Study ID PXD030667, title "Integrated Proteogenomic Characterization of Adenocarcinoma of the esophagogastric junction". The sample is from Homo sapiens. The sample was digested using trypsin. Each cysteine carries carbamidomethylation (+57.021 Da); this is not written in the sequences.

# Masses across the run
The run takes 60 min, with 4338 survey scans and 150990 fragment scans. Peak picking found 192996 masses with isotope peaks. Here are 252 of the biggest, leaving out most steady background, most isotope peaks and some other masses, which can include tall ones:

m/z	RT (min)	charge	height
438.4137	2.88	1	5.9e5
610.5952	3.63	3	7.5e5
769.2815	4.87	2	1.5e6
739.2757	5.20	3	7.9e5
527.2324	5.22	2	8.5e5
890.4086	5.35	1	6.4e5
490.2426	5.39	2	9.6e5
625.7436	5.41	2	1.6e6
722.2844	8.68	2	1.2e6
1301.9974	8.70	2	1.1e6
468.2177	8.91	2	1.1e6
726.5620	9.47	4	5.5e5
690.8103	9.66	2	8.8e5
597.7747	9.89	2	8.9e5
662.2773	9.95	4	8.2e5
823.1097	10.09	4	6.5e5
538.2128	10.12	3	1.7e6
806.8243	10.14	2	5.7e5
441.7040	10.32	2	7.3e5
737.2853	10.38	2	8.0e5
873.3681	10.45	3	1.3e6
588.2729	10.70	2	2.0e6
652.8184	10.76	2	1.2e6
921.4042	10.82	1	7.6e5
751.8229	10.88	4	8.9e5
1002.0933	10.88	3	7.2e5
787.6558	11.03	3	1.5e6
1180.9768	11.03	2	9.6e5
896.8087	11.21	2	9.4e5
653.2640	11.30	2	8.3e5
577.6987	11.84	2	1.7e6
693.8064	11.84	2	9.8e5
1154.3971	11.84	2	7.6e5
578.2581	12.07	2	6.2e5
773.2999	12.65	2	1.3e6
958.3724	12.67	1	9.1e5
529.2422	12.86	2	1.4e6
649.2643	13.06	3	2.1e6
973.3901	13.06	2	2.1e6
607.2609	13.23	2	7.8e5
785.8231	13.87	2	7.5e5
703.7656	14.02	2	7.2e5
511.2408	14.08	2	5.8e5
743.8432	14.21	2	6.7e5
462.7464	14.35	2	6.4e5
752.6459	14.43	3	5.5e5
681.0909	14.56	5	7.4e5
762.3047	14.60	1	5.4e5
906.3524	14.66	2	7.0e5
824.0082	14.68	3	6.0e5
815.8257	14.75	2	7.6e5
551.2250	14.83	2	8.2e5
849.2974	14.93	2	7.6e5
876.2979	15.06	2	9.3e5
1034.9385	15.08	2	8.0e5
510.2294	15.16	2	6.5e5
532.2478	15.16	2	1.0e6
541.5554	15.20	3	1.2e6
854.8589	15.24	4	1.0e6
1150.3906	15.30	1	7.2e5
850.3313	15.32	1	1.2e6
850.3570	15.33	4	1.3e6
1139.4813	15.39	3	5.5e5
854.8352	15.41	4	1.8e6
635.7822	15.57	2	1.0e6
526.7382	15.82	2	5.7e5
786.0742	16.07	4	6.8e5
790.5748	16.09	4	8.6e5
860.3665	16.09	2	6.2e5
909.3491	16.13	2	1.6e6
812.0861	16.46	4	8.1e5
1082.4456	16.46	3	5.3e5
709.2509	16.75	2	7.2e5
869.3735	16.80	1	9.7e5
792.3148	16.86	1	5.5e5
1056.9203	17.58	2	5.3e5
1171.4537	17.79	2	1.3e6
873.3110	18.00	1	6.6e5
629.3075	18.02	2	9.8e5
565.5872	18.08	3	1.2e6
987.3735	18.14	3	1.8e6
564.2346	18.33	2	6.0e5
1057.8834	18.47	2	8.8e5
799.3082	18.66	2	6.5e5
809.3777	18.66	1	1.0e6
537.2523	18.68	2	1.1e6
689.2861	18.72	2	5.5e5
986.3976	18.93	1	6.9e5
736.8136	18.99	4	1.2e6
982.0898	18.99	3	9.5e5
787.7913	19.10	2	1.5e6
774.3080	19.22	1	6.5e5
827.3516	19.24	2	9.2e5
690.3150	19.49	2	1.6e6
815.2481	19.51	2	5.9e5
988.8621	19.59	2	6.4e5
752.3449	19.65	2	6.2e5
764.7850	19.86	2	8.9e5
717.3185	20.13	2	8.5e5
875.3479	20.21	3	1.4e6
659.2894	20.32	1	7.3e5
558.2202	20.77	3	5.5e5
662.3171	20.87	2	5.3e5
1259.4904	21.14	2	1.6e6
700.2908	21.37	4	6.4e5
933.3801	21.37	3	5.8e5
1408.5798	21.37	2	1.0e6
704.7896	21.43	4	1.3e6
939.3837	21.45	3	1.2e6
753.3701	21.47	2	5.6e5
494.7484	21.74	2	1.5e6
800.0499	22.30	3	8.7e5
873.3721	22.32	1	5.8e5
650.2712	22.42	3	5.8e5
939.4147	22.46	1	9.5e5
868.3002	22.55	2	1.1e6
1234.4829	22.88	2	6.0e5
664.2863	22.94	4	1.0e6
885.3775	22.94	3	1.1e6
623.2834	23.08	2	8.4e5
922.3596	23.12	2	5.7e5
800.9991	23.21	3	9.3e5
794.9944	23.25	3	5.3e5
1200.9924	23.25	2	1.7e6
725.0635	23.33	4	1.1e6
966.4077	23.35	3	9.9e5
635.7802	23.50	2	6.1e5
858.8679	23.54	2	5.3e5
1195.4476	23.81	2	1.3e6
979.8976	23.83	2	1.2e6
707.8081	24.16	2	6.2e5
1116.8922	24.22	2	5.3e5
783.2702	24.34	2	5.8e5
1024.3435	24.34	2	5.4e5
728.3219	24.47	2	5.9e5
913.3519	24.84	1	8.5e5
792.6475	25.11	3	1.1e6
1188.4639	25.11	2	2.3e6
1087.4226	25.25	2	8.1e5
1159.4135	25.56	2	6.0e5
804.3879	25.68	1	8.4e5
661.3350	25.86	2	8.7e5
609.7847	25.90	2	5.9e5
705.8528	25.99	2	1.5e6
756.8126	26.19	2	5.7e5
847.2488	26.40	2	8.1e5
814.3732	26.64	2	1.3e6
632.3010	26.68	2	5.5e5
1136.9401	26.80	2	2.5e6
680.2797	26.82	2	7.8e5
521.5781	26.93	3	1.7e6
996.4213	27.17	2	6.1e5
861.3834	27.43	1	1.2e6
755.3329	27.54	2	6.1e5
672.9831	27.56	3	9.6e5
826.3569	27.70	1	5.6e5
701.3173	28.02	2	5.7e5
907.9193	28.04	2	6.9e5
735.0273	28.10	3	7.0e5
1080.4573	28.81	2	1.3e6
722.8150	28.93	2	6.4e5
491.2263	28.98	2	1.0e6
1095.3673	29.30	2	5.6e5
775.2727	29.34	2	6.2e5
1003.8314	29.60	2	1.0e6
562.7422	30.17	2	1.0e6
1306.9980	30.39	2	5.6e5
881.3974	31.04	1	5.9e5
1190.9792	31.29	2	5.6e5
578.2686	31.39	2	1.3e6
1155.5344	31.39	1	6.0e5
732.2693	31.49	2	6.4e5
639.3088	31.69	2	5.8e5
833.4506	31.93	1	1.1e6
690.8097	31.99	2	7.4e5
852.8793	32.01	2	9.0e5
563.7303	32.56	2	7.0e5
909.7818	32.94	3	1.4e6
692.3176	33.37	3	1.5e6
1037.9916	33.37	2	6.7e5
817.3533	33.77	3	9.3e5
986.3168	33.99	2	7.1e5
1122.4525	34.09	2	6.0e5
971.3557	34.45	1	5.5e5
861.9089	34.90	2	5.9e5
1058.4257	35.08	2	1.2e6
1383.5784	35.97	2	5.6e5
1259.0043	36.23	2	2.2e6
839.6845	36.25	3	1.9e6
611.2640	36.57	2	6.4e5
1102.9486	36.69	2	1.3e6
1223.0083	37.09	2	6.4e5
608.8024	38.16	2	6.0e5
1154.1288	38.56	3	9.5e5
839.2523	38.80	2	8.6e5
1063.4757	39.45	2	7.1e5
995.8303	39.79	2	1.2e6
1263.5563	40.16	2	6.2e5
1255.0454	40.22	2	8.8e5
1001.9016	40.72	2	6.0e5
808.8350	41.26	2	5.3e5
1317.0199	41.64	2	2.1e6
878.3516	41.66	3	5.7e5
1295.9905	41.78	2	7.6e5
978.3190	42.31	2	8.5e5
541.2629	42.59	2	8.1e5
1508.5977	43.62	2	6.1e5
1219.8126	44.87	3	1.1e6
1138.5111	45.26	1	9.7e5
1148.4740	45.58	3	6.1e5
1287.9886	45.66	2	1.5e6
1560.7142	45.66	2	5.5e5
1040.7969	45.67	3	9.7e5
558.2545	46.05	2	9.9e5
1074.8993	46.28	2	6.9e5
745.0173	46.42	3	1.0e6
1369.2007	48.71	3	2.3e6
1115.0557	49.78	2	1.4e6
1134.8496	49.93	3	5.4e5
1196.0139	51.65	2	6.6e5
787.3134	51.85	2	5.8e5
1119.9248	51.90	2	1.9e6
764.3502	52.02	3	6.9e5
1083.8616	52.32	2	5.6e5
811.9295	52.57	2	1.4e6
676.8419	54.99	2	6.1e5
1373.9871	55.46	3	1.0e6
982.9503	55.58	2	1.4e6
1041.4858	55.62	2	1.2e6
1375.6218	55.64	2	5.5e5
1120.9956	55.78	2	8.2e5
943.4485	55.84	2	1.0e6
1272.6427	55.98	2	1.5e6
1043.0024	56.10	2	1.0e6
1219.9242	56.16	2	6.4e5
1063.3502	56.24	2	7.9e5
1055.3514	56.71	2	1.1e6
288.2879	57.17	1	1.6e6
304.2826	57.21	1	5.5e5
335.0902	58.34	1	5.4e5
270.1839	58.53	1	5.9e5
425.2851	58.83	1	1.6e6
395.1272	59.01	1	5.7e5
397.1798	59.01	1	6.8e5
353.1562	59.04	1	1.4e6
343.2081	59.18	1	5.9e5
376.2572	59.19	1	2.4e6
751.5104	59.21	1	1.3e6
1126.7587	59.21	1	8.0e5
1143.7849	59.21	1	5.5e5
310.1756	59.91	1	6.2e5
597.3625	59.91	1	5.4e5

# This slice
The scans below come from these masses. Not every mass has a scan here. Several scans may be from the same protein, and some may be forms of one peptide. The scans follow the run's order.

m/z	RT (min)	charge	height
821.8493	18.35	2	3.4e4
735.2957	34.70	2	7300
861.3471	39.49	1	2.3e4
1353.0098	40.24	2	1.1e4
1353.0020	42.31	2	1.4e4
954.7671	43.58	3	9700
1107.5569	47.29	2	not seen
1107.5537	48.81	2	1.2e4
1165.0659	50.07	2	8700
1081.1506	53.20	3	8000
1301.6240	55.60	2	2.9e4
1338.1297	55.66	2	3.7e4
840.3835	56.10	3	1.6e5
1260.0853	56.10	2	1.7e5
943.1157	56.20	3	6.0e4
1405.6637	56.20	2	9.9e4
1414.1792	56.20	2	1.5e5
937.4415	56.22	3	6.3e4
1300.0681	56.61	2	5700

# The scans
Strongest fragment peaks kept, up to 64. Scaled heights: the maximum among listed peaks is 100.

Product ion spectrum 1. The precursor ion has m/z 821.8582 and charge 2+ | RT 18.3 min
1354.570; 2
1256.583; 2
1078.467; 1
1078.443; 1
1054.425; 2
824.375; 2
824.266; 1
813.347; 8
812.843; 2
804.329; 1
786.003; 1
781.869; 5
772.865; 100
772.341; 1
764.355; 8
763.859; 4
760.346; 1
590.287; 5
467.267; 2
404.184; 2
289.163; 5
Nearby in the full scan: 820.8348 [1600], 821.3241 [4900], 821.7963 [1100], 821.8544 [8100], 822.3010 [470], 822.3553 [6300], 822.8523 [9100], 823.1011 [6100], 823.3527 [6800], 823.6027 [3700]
Assigned peaks: 289.16: y2, 404.18: y3, 590.29: y5, 1078.47: y9, 1354.57: b11, 467.27: b4-98, 1256.58: b11-98, 772.87: p-98^2+, 812.84: p-18^2+, 813.35: p-17^2+
Putative IDs:
1. RQIS[Phospho]EETESVDNR 90%
Protein: E3 ubiquitin-protein ligase NEDD4 (NEDD4, P46934)

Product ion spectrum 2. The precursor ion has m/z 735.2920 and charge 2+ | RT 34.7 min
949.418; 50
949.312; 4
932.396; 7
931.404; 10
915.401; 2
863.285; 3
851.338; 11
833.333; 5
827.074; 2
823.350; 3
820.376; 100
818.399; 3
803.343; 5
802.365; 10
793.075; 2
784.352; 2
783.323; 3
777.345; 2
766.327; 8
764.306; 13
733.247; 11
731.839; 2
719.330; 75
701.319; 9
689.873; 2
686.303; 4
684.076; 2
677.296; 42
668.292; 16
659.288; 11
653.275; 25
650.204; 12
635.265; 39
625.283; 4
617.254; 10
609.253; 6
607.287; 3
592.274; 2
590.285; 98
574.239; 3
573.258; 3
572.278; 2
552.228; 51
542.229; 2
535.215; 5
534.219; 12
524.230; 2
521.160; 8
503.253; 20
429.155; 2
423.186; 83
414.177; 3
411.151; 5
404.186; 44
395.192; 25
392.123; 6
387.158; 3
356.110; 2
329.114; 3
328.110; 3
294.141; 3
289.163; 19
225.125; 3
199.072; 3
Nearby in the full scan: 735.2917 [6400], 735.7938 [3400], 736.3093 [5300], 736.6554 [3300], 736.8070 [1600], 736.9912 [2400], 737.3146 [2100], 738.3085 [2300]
Against scan 1, this peptide measures about 173.13 Da lighter. Shared peaks include that scan's y2, y3 and y5.
Assigned peaks: 289.16: y2, 404.19: y3, 503.25: y4, 590.29: y5, 719.33: y6, 820.38: y7, 949.42: y8, 225.13: b2, 392.12: b3, 521.16: b4, 650.20: b5, 387.16: y3-17, 572.28: y5-18, 573.26: y5-17, 701.32: y6-18, 802.37: y7-18, 803.34: y7-17, 931.40: y8-18, 932.40: y8-17, 574.24: y10-98^2+, 294.14: b3-98, 423.19: b4-98, 552.23: b5-98, 653.28: b6-98, 733.25: b6-18, 949.31: b8-18, 686.30: p-98^2+
Putative IDs:
1. [Gln->pyro-Glu]-QIS[Phospho]EETESVDNR 99%
Protein: E3 ubiquitin-protein ligase NEDD4 (NEDD4, P46934)

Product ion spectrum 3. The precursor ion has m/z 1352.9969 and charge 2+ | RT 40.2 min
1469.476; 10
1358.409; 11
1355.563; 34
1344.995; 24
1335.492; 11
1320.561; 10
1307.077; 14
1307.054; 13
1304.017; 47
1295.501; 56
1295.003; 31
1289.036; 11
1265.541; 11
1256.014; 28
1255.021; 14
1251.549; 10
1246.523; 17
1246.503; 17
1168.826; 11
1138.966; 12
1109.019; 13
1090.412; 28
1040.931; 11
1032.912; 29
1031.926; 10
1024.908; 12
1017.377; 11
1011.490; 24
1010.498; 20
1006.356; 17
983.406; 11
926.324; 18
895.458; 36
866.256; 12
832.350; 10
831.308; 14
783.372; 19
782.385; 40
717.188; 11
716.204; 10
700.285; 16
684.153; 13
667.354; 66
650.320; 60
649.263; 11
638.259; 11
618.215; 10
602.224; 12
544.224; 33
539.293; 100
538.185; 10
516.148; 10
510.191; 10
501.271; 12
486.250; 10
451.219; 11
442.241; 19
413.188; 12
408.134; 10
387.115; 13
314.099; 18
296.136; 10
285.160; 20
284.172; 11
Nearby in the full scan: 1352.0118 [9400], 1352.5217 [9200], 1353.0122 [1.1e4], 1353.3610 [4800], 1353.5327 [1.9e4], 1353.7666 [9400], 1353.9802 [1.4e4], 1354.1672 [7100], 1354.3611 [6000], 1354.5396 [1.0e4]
Assigned peaks: 284.17: y2, 442.24: y4, 539.29: y5, 667.35: y6, 782.39: y7, 895.46: y8, 1010.50: y9, 832.35: y14^2+, 544.22: b5, 650.32: y6-17, 1251.55: y11-17, 783.37: y14-98^2+, 700.29: b7-98, 1304.02: p-98^2+, 296.14: internal-SAH
Putative IDs:
1. EADIDSS[Phospho]DES[Phospho]DIEEDIDQPSAHK 60%
2. EADIDS[Phospho]SDES[Phospho]DIEEDIDQPSAHK 25%
Localization is not certain.
Protein: Cleavage and polyadenylation specificity factor subunit 2 (CPSF2, Q9P2I0)

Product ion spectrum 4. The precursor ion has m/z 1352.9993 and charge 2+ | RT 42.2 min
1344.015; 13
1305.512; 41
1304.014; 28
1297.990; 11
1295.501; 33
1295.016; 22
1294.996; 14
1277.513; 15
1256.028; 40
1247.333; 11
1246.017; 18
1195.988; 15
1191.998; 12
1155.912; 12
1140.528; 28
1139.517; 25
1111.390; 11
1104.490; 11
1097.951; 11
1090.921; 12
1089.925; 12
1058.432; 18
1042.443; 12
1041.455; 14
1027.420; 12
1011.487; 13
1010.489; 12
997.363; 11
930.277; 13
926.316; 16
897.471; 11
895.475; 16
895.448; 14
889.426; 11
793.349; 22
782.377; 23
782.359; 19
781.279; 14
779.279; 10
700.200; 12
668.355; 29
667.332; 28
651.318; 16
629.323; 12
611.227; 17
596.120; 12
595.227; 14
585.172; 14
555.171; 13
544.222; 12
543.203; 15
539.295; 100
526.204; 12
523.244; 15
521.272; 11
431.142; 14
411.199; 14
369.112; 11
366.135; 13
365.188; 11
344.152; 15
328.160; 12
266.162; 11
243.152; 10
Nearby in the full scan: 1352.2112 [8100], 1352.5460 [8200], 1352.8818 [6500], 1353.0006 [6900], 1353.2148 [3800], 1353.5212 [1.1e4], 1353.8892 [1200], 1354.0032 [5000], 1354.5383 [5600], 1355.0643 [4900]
Assigned peaks: 539.30: y5, 782.38: y7, 895.48: y8, 1010.49: y9, 1139.52: y10, 544.22: b5, 266.16: y2-18, 1089.93: y19-98^2+, 526.20: b5-18, 1304.01: p-98^2+, 1344.02: p-18^2+, 1011.49: y9 isotope, 1140.53: y10 isotope
Putative IDs:
1. EADIDSS[Phospho]DES[Phospho]DIEEDIDQPSAHK 30%
2. EADIDS[Phospho]SDES[Phospho]DIEEDIDQPSAHK 30%
3. EADIDS[Phospho]S[Phospho]DESDIEEDIDQPSAHK 25%
Localization is not certain.
Protein: Cleavage and polyadenylation specificity factor subunit 2 (CPSF2, Q9P2I0)

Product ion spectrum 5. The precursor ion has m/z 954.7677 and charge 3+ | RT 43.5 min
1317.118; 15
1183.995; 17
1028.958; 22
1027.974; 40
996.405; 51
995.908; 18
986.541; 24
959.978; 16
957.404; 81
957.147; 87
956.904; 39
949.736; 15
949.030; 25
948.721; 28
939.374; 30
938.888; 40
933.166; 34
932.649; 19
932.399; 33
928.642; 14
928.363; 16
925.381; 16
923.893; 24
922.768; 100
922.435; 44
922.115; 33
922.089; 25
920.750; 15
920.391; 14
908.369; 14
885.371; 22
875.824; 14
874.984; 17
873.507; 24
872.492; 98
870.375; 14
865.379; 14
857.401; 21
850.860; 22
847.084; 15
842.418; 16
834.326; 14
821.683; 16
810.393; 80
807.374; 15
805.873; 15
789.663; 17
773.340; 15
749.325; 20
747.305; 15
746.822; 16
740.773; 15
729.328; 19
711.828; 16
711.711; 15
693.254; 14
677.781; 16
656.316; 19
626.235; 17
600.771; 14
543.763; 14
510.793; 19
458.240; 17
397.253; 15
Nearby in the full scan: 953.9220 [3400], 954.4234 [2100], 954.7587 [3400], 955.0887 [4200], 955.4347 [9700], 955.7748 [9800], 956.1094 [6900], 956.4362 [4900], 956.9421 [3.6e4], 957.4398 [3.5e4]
Assigned peaks: 872.49: y8, 986.54: y9, 938.89: b20^2+, 995.91: b21^2+, 747.31: b9-98, 922.12: p-98^3+
Putative IDs:
1. T[Phospho]GSGGPGNHPHGPDASAEGLNPYGLVAPR 35%
2. TGS[Phospho]GGPGNHPHGPDASAEGLNPYGLVAPR 15%
3. TGSGGPGNHPHGPDAS[Phospho]AEGLNPYGLVAPR 10%
Localization is not certain.
Protein: Fermitin family homolog 3 (FERMT3, Q86UX7), if the peptide is right

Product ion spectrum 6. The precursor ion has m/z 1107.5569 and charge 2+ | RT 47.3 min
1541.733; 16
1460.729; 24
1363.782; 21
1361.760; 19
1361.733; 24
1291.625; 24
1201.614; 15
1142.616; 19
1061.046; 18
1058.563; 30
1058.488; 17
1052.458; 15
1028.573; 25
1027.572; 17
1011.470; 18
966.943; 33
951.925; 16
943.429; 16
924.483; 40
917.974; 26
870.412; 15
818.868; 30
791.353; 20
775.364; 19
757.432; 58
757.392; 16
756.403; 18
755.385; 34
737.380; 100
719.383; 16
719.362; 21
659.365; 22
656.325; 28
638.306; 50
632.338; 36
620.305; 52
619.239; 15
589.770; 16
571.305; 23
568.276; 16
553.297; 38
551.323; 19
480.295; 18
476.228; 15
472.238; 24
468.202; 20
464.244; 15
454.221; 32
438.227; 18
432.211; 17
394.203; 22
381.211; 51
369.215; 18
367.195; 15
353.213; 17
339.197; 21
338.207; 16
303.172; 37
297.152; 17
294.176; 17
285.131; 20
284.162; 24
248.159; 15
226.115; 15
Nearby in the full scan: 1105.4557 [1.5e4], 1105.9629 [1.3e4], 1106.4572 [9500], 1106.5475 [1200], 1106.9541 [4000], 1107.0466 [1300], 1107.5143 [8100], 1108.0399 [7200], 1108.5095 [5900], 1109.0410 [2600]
Assigned peaks: 659.37: y7, 1027.57: y11, 1291.63: y13, 381.21: b4, 656.33: b7, 755.39: b8, 571.31: y6-17, 1361.73: y15-98, 1541.73: y16-17, 638.31: b7-18, 737.38: b8-18, 353.21: a4, 1058.56: p-98^2+, 472.24: internal-PVSST
Putative IDs:
1. PSPVSSTVPAPS[Phospho]PLSAAAVSPSK 55%
2. PSPVSSTVPAPSPLSAAAVS[Phospho]PSK 5%
Localization is not certain.
Protein: Reticulon-4 (RTN4, Q9NQC3), if the peptide is right

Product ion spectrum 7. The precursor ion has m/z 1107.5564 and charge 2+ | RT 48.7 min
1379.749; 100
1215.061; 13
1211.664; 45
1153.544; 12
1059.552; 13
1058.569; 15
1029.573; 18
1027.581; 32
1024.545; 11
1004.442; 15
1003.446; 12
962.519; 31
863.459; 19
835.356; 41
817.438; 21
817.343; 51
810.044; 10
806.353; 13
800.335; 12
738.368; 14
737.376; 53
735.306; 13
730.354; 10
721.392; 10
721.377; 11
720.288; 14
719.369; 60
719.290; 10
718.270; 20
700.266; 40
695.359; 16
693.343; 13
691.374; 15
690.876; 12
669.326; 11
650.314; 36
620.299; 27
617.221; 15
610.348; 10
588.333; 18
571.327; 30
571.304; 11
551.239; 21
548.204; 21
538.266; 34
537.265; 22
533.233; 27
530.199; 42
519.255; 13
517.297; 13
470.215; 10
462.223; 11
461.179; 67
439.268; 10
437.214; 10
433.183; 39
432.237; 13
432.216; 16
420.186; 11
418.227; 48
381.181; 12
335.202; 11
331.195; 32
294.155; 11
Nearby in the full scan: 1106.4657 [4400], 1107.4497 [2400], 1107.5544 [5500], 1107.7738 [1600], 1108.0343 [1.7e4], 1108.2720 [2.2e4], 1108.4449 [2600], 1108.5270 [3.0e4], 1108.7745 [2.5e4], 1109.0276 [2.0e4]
Assigned peaks: 331.20: y3, 418.23: y4, 517.30: y5, 588.33: y6, 817.44: y9, 1027.58: y11, 1211.66: y13, 1379.75: y15, 461.18: b4, 548.20: b5, 835.36: b8, 1003.45: b10, 571.30: y6-17, 530.20: b5-18, 537.27: b6-98, 718.27: b7-18, 737.38: b8-98, 817.34: b8-18, 433.18: a4, 1058.57: p-98^2+
Putative IDs:
1. PS[Phospho]PVSSTVPAPSPLSAAAVSPSK 98%
Protein: Reticulon-4 (RTN4, Q9NQC3)

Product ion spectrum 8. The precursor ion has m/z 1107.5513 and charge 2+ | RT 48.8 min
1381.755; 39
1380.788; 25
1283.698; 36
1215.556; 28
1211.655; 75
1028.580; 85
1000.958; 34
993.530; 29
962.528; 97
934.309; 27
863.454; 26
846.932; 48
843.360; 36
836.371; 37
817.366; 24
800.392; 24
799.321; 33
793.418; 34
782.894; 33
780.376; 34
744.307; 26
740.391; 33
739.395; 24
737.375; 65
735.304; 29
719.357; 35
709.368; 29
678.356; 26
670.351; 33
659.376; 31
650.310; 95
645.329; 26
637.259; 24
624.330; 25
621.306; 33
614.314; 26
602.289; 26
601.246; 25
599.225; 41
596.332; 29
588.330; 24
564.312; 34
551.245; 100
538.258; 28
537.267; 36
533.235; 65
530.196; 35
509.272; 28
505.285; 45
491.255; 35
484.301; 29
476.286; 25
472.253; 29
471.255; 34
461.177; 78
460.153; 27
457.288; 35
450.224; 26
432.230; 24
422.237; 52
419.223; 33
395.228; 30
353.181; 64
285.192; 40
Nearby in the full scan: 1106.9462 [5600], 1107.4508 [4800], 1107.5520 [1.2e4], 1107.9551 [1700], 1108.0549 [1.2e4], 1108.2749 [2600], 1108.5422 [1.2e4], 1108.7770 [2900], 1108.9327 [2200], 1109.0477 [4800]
Same precursor as scan 7 and at about the same time. Shared peaks include scan 7's b4, y6 and y13.
Assigned peaks: 588.33: y6, 659.38: y7, 1211.66: y13, 461.18: b4, 505.29: y11-18^2+, 530.20: b5-18, 537.27: b6-98, 737.38: b8-98
Putative IDs:
1. PS[Phospho]PVSSTVPAPSPLSAAAVSPSK 60%
2. PSPVSST[Phospho]VPAPSPLSAAAVSPSK 10%
Localization is not certain.
Protein: Reticulon-4 (RTN4, Q9NQC3), if the peptide is right

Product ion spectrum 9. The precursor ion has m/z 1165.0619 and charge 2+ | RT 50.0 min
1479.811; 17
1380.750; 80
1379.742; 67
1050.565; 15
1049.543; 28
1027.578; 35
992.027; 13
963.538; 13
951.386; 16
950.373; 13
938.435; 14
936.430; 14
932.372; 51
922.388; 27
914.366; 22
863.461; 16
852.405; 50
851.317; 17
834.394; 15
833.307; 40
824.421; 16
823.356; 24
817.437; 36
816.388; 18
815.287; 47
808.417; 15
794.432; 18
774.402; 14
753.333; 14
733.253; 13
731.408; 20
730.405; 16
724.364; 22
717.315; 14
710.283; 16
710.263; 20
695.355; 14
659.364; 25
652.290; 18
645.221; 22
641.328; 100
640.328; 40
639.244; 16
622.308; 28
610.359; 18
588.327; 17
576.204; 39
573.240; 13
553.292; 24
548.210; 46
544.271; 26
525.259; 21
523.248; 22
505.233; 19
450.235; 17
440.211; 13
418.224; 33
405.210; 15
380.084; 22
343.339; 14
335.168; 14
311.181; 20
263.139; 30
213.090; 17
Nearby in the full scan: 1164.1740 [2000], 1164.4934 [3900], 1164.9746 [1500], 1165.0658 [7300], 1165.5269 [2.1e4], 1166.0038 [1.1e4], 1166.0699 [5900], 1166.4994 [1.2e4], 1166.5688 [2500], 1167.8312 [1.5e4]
Relative to scan 7, the neutral mass is about 115.01 Da heavier. The peaks in common include that scan's y4, y6, y9, y11 and y15. Moved by the same mass: that scan's b4 to 576.20 (b5 here), b8 to 950.37 (b9 here).
Assigned peaks: 418.22: y4, 588.33: y6, 659.36: y7, 730.41: y8, 817.44: y9, 1027.58: y11, 1379.74: y15, 213.09: b2, 380.08: b3, 576.20: b5, 851.32: b8, 950.37: b9, 731.41: y16-17^2+, 645.22: b6-18, 652.29: b7-98, 753.33: b8-98, 833.31: b8-18, 852.41: b9-98, 932.37: b9-18, 548.21: a5, 922.39: a9, 450.24: internal-PAPSP, 553.29: internal-PSPLSA, 1380.75: y15 isotope
Putative IDs:
1. DPS[Phospho]PVSSTVPAPSPLSAAAVSPSK 95%
Protein: Reticulon-4 (RTN4, Q9NQC3)

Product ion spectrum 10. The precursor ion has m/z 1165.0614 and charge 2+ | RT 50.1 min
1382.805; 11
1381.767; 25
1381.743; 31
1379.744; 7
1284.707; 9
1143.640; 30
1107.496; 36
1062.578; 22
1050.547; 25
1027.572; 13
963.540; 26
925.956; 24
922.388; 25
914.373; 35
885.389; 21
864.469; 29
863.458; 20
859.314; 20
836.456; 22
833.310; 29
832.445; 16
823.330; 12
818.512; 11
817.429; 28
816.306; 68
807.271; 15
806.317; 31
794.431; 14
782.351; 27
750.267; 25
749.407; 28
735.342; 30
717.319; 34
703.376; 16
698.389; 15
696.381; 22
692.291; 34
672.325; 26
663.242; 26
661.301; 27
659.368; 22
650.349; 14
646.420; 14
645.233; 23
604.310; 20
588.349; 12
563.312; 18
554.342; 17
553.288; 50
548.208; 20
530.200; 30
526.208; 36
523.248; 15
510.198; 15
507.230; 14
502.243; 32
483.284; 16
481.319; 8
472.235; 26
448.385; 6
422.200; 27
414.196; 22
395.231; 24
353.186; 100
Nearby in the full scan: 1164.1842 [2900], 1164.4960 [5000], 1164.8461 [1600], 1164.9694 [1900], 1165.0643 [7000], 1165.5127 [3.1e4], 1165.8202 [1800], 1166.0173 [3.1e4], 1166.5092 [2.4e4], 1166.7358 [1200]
Assigned peaks: 659.37: y7, 817.43: y9, 1027.57: y11, 1379.74: y15, 750.27: b7, 833.31: b8-18
Putative IDs:
1. DPS[Phospho]PVSSTVPAPSPLSAAAVSPSK 40%
2. DPSPVS[Phospho]STVPAPSPLSAAAVSPSK 15%
3. DPSPVSS[Phospho]TVPAPSPLSAAAVSPSK 5%
Localization is not certain.
Protein: Reticulon-4 (RTN4, Q9NQC3), if the peptide is right

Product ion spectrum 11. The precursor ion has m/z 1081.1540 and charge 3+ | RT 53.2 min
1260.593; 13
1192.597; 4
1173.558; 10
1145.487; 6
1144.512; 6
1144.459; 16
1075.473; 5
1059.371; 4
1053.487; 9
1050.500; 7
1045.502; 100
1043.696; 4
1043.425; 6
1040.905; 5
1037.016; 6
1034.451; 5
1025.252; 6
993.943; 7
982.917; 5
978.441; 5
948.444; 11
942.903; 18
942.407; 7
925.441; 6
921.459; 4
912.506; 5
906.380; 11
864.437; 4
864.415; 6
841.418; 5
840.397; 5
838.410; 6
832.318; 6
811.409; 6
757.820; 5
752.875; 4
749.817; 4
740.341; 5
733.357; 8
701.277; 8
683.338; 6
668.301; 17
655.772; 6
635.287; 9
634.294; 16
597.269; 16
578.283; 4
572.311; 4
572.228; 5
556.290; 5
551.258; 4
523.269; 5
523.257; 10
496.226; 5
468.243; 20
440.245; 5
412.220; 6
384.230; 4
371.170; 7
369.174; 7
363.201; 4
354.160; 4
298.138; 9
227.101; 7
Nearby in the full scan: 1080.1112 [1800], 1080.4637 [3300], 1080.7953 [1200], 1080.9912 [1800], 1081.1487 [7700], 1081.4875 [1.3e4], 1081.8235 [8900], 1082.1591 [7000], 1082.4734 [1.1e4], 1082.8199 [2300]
Assigned peaks: 634.29: y5, 733.36: y6, 948.44: y9, 1045.50: y10, 523.26: y10^2+, 1173.56: y11, 1260.59: y12, 864.42: y17^2+, 832.32: b8, 1043.43: b10, 1144.46: b11, 578.28: y11-18^2+, 1075.47: p-17^3+, 298.14: internal-PEA, 369.17: internal-SPSP, 371.17: internal-PCL, 468.24: internal-PEAAV, 597.27: internal-PCLPE, 668.30: internal-PCLPEA
Putative IDs:
1. T[Phospho]PQPGSPSPNTPCLPEAAVSQPGSAVASDWR 45%
2. TPQPGS[Phospho]PSPNTPCLPEAAVSQPGSAVASDWR 25%
3. TPQPGSPS[Phospho]PNTPCLPEAAVSQPGSAVASDWR 15%
Localization is not certain.
Protein: Telomere length regulation protein TEL2 homolog (TELO2, Q9Y4R8)

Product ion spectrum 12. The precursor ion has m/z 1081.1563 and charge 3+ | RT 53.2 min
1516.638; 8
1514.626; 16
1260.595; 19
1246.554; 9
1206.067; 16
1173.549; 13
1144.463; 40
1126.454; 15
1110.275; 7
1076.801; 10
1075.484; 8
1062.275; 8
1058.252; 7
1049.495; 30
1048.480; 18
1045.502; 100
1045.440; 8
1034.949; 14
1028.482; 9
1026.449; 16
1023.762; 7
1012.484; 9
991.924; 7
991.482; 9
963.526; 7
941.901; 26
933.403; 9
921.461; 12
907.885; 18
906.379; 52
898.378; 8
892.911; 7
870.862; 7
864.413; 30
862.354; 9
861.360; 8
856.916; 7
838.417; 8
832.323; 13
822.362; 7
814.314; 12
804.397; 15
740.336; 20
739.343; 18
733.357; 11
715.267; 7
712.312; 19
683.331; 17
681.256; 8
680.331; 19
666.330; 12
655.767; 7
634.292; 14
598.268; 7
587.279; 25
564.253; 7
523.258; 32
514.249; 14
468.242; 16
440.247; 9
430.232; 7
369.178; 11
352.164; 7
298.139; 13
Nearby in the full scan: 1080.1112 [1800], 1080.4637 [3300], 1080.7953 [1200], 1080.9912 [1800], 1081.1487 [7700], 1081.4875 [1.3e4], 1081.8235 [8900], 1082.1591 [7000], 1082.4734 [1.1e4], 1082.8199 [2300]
Assigned peaks: 634.29: y5, 733.36: y6, 804.40: y7, 1045.50: y10, 523.26: y10^2+, 1173.55: y11, 587.28: y11^2+, 1260.60: y12, 680.33: y13^2+, 864.41: y17^2+, 1049.50: y20^2+, 832.32: b8, 1144.46: b11, 1514.63: b14, 1028.48: y10-17, 514.25: y10-18^2+, 814.31: b8-18, 1126.45: b11-18, 1048.48: p-98^3+, 1075.48: p-17^3+, 298.14: internal-PEA, 369.18: internal-SPSP, 468.24: internal-PEAAV
Putative IDs:
1. T[Phospho]PQPGSPSPNTPCLPEAAVSQPGSAVASDWR 45%
2. TPQPGS[Phospho]PSPNTPCLPEAAVSQPGSAVASDWR 30%
3. TPQPGSPS[Phospho]PNTPCLPEAAVSQPGSAVASDWR 15%
Localization is not certain.
Protein: Telomere length regulation protein TEL2 homolog (TELO2, Q9Y4R8)

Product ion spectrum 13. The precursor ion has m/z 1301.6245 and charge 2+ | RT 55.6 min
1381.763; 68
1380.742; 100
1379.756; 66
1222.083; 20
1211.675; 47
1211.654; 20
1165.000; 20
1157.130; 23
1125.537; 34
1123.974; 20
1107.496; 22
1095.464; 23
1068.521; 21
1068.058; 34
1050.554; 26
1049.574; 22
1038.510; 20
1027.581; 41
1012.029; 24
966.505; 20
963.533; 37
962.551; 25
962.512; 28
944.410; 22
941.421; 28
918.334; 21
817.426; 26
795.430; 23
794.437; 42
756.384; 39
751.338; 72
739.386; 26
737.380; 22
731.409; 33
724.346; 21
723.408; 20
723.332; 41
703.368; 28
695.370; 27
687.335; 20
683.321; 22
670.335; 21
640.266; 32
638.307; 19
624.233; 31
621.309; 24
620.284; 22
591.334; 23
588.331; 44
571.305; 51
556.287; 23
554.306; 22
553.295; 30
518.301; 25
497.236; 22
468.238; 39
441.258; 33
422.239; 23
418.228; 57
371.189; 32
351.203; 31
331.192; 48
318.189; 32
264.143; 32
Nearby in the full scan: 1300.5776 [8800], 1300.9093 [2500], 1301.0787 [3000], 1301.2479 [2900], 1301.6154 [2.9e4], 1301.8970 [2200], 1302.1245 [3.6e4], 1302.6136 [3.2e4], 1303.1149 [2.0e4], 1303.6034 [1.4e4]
Compared with scan 9, this peptide measures about 273.13 Da heavier. Shared peaks include that scan's y4, y6, y9, y11 and y15.
Assigned peaks: 331.19: y3, 418.23: y4, 588.33: y6, 817.43: y9, 1027.58: y11, 1211.65: y13, 1379.76: y15, 571.31: y6-17, 731.41: y16-17^2+, 966.51: y21-18^2+, 751.34: b7-98, 918.33: b8-18, 1125.54: b11-98, 371.19: internal-SPVS, 468.24: internal-PSPVS, 553.30: internal-PSPLSA
Putative IDs:
1. S[Phospho]WDPSPVSSTVPAPSPLSAAAVSPSK 75%
2. SWDPS[Phospho]PVSSTVPAPSPLSAAAVSPSK 10%
Localization is not certain.
Protein: Reticulon-4 (RTN4, Q9NQC3)

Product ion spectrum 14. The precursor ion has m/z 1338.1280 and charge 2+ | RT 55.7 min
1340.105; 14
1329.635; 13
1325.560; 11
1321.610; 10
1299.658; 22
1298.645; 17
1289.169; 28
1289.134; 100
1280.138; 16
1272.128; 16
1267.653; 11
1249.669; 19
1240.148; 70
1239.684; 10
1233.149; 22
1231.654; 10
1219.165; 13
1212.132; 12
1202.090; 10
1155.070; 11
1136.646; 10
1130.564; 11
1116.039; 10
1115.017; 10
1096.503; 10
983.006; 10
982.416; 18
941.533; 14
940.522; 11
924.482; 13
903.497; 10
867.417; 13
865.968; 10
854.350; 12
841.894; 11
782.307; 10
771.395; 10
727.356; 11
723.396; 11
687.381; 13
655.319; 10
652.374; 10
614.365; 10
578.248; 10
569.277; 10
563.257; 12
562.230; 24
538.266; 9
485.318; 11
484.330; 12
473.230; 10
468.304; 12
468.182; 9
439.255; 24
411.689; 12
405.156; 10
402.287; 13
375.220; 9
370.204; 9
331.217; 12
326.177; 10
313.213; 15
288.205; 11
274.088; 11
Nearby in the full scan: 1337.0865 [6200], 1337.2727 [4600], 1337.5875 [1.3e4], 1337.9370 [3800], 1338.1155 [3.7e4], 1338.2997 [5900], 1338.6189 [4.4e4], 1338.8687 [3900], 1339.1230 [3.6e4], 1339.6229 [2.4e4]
Assigned peaks: 288.21: y2, 484.33: y4, 313.21: b2, 982.42: b9, 1096.50: b20^2+, 723.40: y13-18^2+, 439.26: b4-98, 1202.09: b23-98^2+, 1289.13: p-98^2+, 1329.64: p-17^2+
Putative IDs:
1. RRGS[Phospho]SGSVDETLFALPAAS[Phospho]EPVIR 30%
2. RRGSS[Phospho]GSVDETLFALPAAS[Phospho]EPVIR 15%
3. RRGSSGS[Phospho]VDETLFALPAAS[Phospho]EPVIR 15%
4. RRGS[Phospho]SGSVDET[Phospho]LFALPAASEPVIR 10%
Localization is not certain.
Protein: Reticulon-4 (RTN4, Q9NQC3), if the peptide is right

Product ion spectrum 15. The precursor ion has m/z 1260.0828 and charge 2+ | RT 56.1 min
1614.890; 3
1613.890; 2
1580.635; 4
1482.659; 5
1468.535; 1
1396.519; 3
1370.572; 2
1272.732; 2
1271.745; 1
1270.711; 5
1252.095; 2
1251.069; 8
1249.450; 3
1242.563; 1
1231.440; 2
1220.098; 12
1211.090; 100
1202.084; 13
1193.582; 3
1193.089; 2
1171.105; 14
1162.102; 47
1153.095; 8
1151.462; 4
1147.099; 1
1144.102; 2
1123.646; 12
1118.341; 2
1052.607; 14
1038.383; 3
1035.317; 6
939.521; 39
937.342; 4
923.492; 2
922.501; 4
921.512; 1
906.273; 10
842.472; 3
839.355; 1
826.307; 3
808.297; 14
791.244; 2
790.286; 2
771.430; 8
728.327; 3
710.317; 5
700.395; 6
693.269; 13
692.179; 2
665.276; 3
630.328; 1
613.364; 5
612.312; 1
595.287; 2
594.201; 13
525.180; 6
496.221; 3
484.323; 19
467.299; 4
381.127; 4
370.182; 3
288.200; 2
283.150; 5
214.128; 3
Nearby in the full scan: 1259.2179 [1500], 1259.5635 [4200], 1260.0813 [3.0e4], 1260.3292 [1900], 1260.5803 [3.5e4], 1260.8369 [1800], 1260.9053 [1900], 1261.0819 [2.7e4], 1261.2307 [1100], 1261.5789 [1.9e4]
Assigned peaks: 288.20: y2, 484.32: y4, 613.36: y5, 700.40: y6, 771.43: y7, 842.47: y8, 939.52: y9, 1052.61: y10, 1123.65: y11, 1270.71: y12, 1613.89: y15, 214.13: b2, 381.13: b3, 525.18: b5, 692.18: b6, 791.24: b7, 906.27: b8, 1035.32: b9, 1249.45: b11, 1396.52: b12, 1580.64: b14, 839.36: b15^2+, 467.30: y4-17, 921.51: y9-18, 922.50: y9-17, 283.15: b3-98, 370.18: b4-98, 594.20: b6-98, 693.27: b7-98, 808.30: b8-98, 937.34: b9-98, 1038.38: b10-98, 1118.34: b10-18, 1151.46: b11-98, 1231.44: b11-18, 1482.66: b14-98, 1211.09: p-98^2+, 1251.07: p-18^2+, 1614.89: y15 isotope
Putative IDs:
1. RGS[Phospho]SGS[Phospho]VDETLFALPAASEPVIR 90%
2. RGS[Phospho]S[Phospho]GSVDETLFALPAASEPVIR 5%
Localization is not certain.
Protein: Reticulon-4 (RTN4, Q9NQC3)

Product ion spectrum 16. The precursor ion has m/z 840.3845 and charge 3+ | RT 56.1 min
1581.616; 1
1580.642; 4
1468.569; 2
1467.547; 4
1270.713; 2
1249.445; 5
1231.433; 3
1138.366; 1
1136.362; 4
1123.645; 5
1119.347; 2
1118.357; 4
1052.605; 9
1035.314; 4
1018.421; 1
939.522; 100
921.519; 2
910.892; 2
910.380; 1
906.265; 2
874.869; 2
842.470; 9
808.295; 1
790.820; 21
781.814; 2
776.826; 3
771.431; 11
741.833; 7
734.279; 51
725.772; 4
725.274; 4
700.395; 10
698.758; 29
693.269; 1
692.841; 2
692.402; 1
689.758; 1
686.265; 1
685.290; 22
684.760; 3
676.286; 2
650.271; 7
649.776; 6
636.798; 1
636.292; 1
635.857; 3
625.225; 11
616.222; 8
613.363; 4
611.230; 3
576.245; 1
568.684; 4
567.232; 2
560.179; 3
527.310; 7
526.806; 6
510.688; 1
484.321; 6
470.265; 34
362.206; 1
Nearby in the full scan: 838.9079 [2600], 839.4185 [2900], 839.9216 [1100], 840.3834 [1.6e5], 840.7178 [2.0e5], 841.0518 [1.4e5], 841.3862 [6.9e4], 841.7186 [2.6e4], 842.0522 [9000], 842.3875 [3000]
Assigned peaks: 484.32: y4, 613.36: y5, 700.40: y6, 771.43: y7, 842.47: y8, 939.52: y9, 470.27: y9^2+, 1052.61: y10, 526.81: y10^2+, 1123.65: y11, 1270.71: y12, 635.86: y12^2+, 692.40: y13^2+, 906.27: b8, 1035.31: b9, 1136.36: b10, 568.68: b10^2+, 1249.45: b11, 625.23: b11^2+, 698.76: b12^2+, 1467.55: b13, 734.28: b13^2+, 1580.64: b14, 790.82: b14^2+, 874.87: b16^2+, 910.38: b17^2+, 1018.42: b19^2+, 921.52: y9-18, 693.27: b7-98, 808.30: b8-98, 1118.36: b10-18, 1231.43: b11-18, 616.22: b11-18^2+, 649.78: b12-98^2+, 689.76: b12-18^2+, 685.29: b13-98^2+, 725.27: b13-18^2+, 725.77: b13-17^2+, 741.83: b14-98^2+, 781.81: b14-18^2+, 362.21: internal-TLF, 527.31: y10^2+ isotope
Putative IDs:
1. RGS[Phospho]SGS[Phospho]VDETLFALPAASEPVIR 35%
2. RGSS[Phospho]GS[Phospho]VDETLFALPAASEPVIR 35%
3. RGS[Phospho]S[Phospho]GSVDETLFALPAASEPVIR 25%
Localization is not certain.
Protein: Reticulon-4 (RTN4, Q9NQC3)

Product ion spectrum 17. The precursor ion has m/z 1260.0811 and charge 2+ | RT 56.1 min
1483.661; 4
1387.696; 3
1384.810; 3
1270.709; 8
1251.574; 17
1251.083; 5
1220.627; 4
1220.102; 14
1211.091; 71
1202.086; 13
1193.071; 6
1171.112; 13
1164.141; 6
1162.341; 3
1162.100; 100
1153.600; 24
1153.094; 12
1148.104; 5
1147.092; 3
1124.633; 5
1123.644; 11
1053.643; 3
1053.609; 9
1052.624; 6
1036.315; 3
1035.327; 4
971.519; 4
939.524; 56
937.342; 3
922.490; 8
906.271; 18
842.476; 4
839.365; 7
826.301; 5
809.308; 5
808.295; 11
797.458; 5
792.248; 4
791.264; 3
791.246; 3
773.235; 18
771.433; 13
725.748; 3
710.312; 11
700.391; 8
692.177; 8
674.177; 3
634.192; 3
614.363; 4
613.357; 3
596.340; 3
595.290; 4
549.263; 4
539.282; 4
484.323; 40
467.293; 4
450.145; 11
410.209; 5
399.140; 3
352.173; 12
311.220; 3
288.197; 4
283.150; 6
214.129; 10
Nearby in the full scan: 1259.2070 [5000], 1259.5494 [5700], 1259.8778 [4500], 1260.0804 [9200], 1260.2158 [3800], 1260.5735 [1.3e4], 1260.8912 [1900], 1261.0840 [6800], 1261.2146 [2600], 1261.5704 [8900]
The same precursor as scan 15 and at about the same time. A modification may sit on another residue here, which would move the fragments between the two sites. The peaks in common include that scan's b8, y4, y6, y7, y8, y9, y11 and y12.
Assigned peaks: 484.32: y4, 700.39: y6, 771.43: y7, 842.48: y8, 939.52: y9, 1123.64: y11, 1270.71: y12, 214.13: b2, 692.18: b6, 791.25: b7, 906.27: b8, 467.29: y4-17, 596.34: y5-17, 922.49: y9-17, 283.15: b3-98, 450.15: b4-98, 773.24: b7-18, 808.30: b8-98, 937.34: b9-98, 1211.09: p-98^2+, 1251.08: p-18^2+, 1251.57: p-17^2+
Putative IDs:
1. RGS[Phospho]S[Phospho]GSVDETLFALPAASEPVIR 90%
2. RGS[Phospho]SGS[Phospho]VDETLFALPAASEPVIR 5%
Localization is not certain.
Protein: Reticulon-4 (RTN4, Q9NQC3)

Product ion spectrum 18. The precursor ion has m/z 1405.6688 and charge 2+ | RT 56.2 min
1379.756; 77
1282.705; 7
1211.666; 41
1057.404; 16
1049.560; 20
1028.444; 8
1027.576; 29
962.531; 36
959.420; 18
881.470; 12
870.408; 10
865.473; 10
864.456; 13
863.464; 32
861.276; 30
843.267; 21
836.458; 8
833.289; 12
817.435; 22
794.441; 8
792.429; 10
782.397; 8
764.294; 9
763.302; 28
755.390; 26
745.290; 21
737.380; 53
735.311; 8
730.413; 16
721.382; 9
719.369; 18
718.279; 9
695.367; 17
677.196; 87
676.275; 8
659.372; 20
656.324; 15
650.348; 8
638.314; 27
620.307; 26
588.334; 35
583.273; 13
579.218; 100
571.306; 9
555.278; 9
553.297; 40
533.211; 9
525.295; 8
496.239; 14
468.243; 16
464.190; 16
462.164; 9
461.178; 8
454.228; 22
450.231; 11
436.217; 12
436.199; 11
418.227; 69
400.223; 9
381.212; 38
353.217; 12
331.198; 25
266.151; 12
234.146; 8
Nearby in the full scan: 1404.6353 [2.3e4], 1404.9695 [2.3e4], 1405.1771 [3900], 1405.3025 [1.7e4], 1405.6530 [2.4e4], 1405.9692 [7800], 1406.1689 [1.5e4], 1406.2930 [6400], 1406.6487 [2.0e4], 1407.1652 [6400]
Against scan 9, this peptide measures about 481.21 Da heavier. Shared peaks include that scan's y4, y6, y7, y8, y9, y11 and y15. Shifted by that mass: that scan's b5 to 1057.40 (b9 here).
Assigned peaks: 234.15: y2, 331.20: y3, 418.23: y4, 588.33: y6, 659.37: y7, 730.41: y8, 817.44: y9, 1027.58: y11, 1211.67: y13, 1282.71: y14, 1379.76: y15, 677.20: b5, 861.28: b7, 1057.40: b9, 400.22: y4-18, 571.31: y6-17, 464.19: b4-98, 579.22: b5-98, 676.28: b6-98, 763.30: b7-98, 843.27: b7-18, 959.42: b9-98, 833.29: a7, 266.15: internal-PAP, 381.21: internal-PSPV, 468.24: internal-PSPVS, 553.30: internal-PSPLSA, 555.28: internal-PSPVSS
Putative IDs:
1. [Gln->pyro-Glu]-QPS[Phospho]WDPSPVSSTVPAPSPLSAAAVSPSK 98%
Protein: Reticulon-4 (RTN4, Q9NQC3)

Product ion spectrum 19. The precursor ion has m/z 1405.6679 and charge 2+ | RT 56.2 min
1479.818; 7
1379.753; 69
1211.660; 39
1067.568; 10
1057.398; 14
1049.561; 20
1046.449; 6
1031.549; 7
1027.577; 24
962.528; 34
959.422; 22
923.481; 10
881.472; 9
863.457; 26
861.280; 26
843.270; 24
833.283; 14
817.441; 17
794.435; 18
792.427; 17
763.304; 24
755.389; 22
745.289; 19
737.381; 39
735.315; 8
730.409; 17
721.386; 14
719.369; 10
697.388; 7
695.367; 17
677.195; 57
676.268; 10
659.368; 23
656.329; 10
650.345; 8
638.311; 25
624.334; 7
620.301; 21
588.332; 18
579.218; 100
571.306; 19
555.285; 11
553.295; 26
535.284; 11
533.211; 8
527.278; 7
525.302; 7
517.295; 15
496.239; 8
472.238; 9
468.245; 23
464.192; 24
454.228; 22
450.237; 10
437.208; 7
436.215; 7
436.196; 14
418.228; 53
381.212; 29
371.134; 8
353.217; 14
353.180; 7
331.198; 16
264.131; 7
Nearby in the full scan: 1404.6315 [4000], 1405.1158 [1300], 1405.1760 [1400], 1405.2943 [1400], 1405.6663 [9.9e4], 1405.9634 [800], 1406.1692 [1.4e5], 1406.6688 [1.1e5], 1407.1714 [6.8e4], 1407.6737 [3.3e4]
The same precursor as scan 18 and at about the same time. Shared peaks include scan 18's y4, y6, y7, y8, y9, y11, y13 and y15.
Assigned peaks: 331.20: y3, 418.23: y4, 517.30: y5, 588.33: y6, 659.37: y7, 730.41: y8, 817.44: y9, 1027.58: y11, 1211.66: y13, 1379.75: y15, 1067.57: y23^2+, 677.20: b5, 861.28: b7, 1057.40: b9, 571.31: y6-17, 464.19: b4-98, 579.22: b5-98, 676.27: b6-98, 763.30: b7-98, 843.27: b7-18, 959.42: b9-98, 1046.45: b10-98, 833.28: a7, 353.18: internal-PAPS, 381.21: internal-PSPV, 450.24: internal-PAPSP, 468.25: internal-PSPVS, 472.24: internal-PVSST, 553.30: internal-PSPLSA
Putative IDs:
1. [Gln->pyro-Glu]-QPS[Phospho]WDPSPVSSTVPAPSPLSAAAVSPSK 99%
Protein: Reticulon-4 (RTN4, Q9NQC3)

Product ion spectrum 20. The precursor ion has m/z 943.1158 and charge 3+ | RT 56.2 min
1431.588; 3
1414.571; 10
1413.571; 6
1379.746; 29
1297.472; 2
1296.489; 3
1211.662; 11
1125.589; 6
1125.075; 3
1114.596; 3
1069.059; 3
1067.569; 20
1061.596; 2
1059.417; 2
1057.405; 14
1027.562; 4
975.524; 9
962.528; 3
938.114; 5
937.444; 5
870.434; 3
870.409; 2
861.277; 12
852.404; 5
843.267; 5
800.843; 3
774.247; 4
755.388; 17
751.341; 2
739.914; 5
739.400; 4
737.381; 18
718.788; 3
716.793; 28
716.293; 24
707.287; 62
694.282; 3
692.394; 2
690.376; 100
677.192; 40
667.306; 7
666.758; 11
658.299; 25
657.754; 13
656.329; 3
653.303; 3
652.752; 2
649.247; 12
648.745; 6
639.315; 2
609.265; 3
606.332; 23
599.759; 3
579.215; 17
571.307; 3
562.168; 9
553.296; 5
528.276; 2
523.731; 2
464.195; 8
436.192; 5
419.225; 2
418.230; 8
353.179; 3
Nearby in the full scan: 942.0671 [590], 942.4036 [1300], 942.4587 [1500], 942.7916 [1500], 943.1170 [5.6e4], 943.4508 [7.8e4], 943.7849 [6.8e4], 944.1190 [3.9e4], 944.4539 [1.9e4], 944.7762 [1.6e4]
Against scan 18, this peptide measures about 17.00 Da heavier. Shared peaks include that scan's y4, y11, y13 and y15.
Assigned peaks: 418.23: y4, 1027.56: y11, 1114.60: y12, 1211.66: y13, 606.33: y13^2+, 1379.75: y15, 690.38: y15^2+, 739.91: y16^2+, 975.52: y21^2+, 1067.57: y23^2+, 1125.08: y24^2+, 571.31: y6-17, 562.17: b4-17, 677.19: b5-17, 774.25: b6-17, 861.28: b7-17, 1057.41: b9-17, 1431.59: b13-17, 937.44: p-17^3+, 353.18: internal-PAPS, 553.30: internal-PSPLSA
Putative IDs:
1. QPS[Phospho]WDPSPVSSTVPAPSPLSAAAVSPSK 90%
Protein: Reticulon-4 (RTN4, Q9NQC3)

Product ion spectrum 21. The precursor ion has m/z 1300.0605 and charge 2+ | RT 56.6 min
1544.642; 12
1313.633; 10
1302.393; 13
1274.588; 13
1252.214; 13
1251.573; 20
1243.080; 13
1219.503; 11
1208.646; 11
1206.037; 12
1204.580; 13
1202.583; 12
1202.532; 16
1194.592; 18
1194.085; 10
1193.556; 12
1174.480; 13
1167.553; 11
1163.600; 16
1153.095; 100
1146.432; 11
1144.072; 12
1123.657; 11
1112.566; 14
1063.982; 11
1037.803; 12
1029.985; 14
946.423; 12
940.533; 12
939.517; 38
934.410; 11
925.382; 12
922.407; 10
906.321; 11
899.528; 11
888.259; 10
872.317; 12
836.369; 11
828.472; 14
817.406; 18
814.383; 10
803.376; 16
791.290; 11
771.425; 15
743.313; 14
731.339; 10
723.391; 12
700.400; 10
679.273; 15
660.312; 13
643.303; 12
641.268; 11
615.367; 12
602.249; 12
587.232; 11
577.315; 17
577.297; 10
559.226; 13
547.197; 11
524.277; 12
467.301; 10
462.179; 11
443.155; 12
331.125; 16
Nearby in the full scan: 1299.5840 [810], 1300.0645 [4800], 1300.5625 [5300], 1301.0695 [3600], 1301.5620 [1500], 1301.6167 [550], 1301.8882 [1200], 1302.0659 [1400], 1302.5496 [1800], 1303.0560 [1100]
Assigned peaks: 700.40: y6, 771.43: y7, 939.52: y9, 1123.66: y11, 467.30: y4-17, 888.26: b8-98, 906.32: b16-17^2+
Putative IDs:
1. RGS[Phospho]S[Phospho]GS[Phospho]VDETLFALPAASEPVIR 45%
Protein: Reticulon-4 (RTN4, Q9NQC3), if the peptide is right

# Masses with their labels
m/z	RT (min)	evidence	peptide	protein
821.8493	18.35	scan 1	RQIS[Phospho]EETESVDNR	NEDD4
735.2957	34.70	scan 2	[Gln->pyro-Glu]-QIS[Phospho]EETESVDNR	NEDD4
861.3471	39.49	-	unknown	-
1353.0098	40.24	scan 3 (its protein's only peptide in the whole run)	EADIDSS[Phospho]DES[Phospho]DIEEDIDQPSAHK (site uncertain)	CPSF2 (rests on one peptide)
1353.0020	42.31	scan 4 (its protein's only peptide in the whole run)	EADIDSS[Phospho]DES[Phospho]DIEEDIDQPSAHK (site uncertain)	CPSF2 (rests on one peptide)
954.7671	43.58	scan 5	T[Phospho]GSGGPGNHPHGPDASAEGLNPYGLVAPR (only a guess)	FERMT3, if the peptide is right
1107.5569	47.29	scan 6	PSPVSSTVPAPS[Phospho]PLSAAAVSPSK (uncertain)	RTN4, if the peptide is right
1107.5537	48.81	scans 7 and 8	PS[Phospho]PVSSTVPAPSPLSAAAVSPSK	RTN4
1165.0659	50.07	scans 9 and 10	DPS[Phospho]PVSSTVPAPSPLSAAAVSPSK	RTN4
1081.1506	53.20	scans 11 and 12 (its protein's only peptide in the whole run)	T[Phospho]PQPGSPSPNTPCLPEAAVSQPGSAVASDWR (site uncertain)	TELO2 (rests on one peptide)
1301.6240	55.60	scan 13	S[Phospho]WDPSPVSSTVPAPSPLSAAAVSPSK (site uncertain)	RTN4
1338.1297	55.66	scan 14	RRGS[Phospho]SGSVDETLFALPAAS[Phospho]EPVIR (only a guess)	RTN4, if the peptide is right
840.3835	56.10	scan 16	RGS[Phospho]SGS[Phospho]VDETLFALPAASEPVIR (site uncertain)	RTN4
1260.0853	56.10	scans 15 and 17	RGS[Phospho]S[Phospho]GSVDETLFALPAASEPVIR (site uncertain)	RTN4
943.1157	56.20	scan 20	QPS[Phospho]WDPSPVSSTVPAPSPLSAAAVSPSK	RTN4
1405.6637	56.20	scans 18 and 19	[Gln->pyro-Glu]-QPS[Phospho]WDPSPVSSTVPAPSPLSAAAVSPSK	RTN4
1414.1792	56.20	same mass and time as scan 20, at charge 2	QPS[Phospho]WDPSPVSSTVPAPSPLSAAAVSPSK	RTN4
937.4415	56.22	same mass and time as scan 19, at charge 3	[Gln->pyro-Glu]-QPS[Phospho]WDPSPVSSTVPAPSPLSAAAVSPSK	RTN4
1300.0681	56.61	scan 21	RGS[Phospho]S[Phospho]GS[Phospho]VDETLFALPAASEPVIR (only a guess)	RTN4, if the peptide is right

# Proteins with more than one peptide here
- Scans 1 and 2: 2 peptides of E3 ubiquitin-protein ligase NEDD4 (NEDD4, P46934). These scans cover residues 667-679 of its 1319 residues.
- Scans 7, 9, 13, 15, 16, 17, 18, 19 and 20: 5 peptides of Reticulon-4 (RTN4, Q9NQC3). These scans cover residues 105-132 and 179-201 of its 1192 residues. Scans 6, 8, 10, 14 and 21 may belong here too.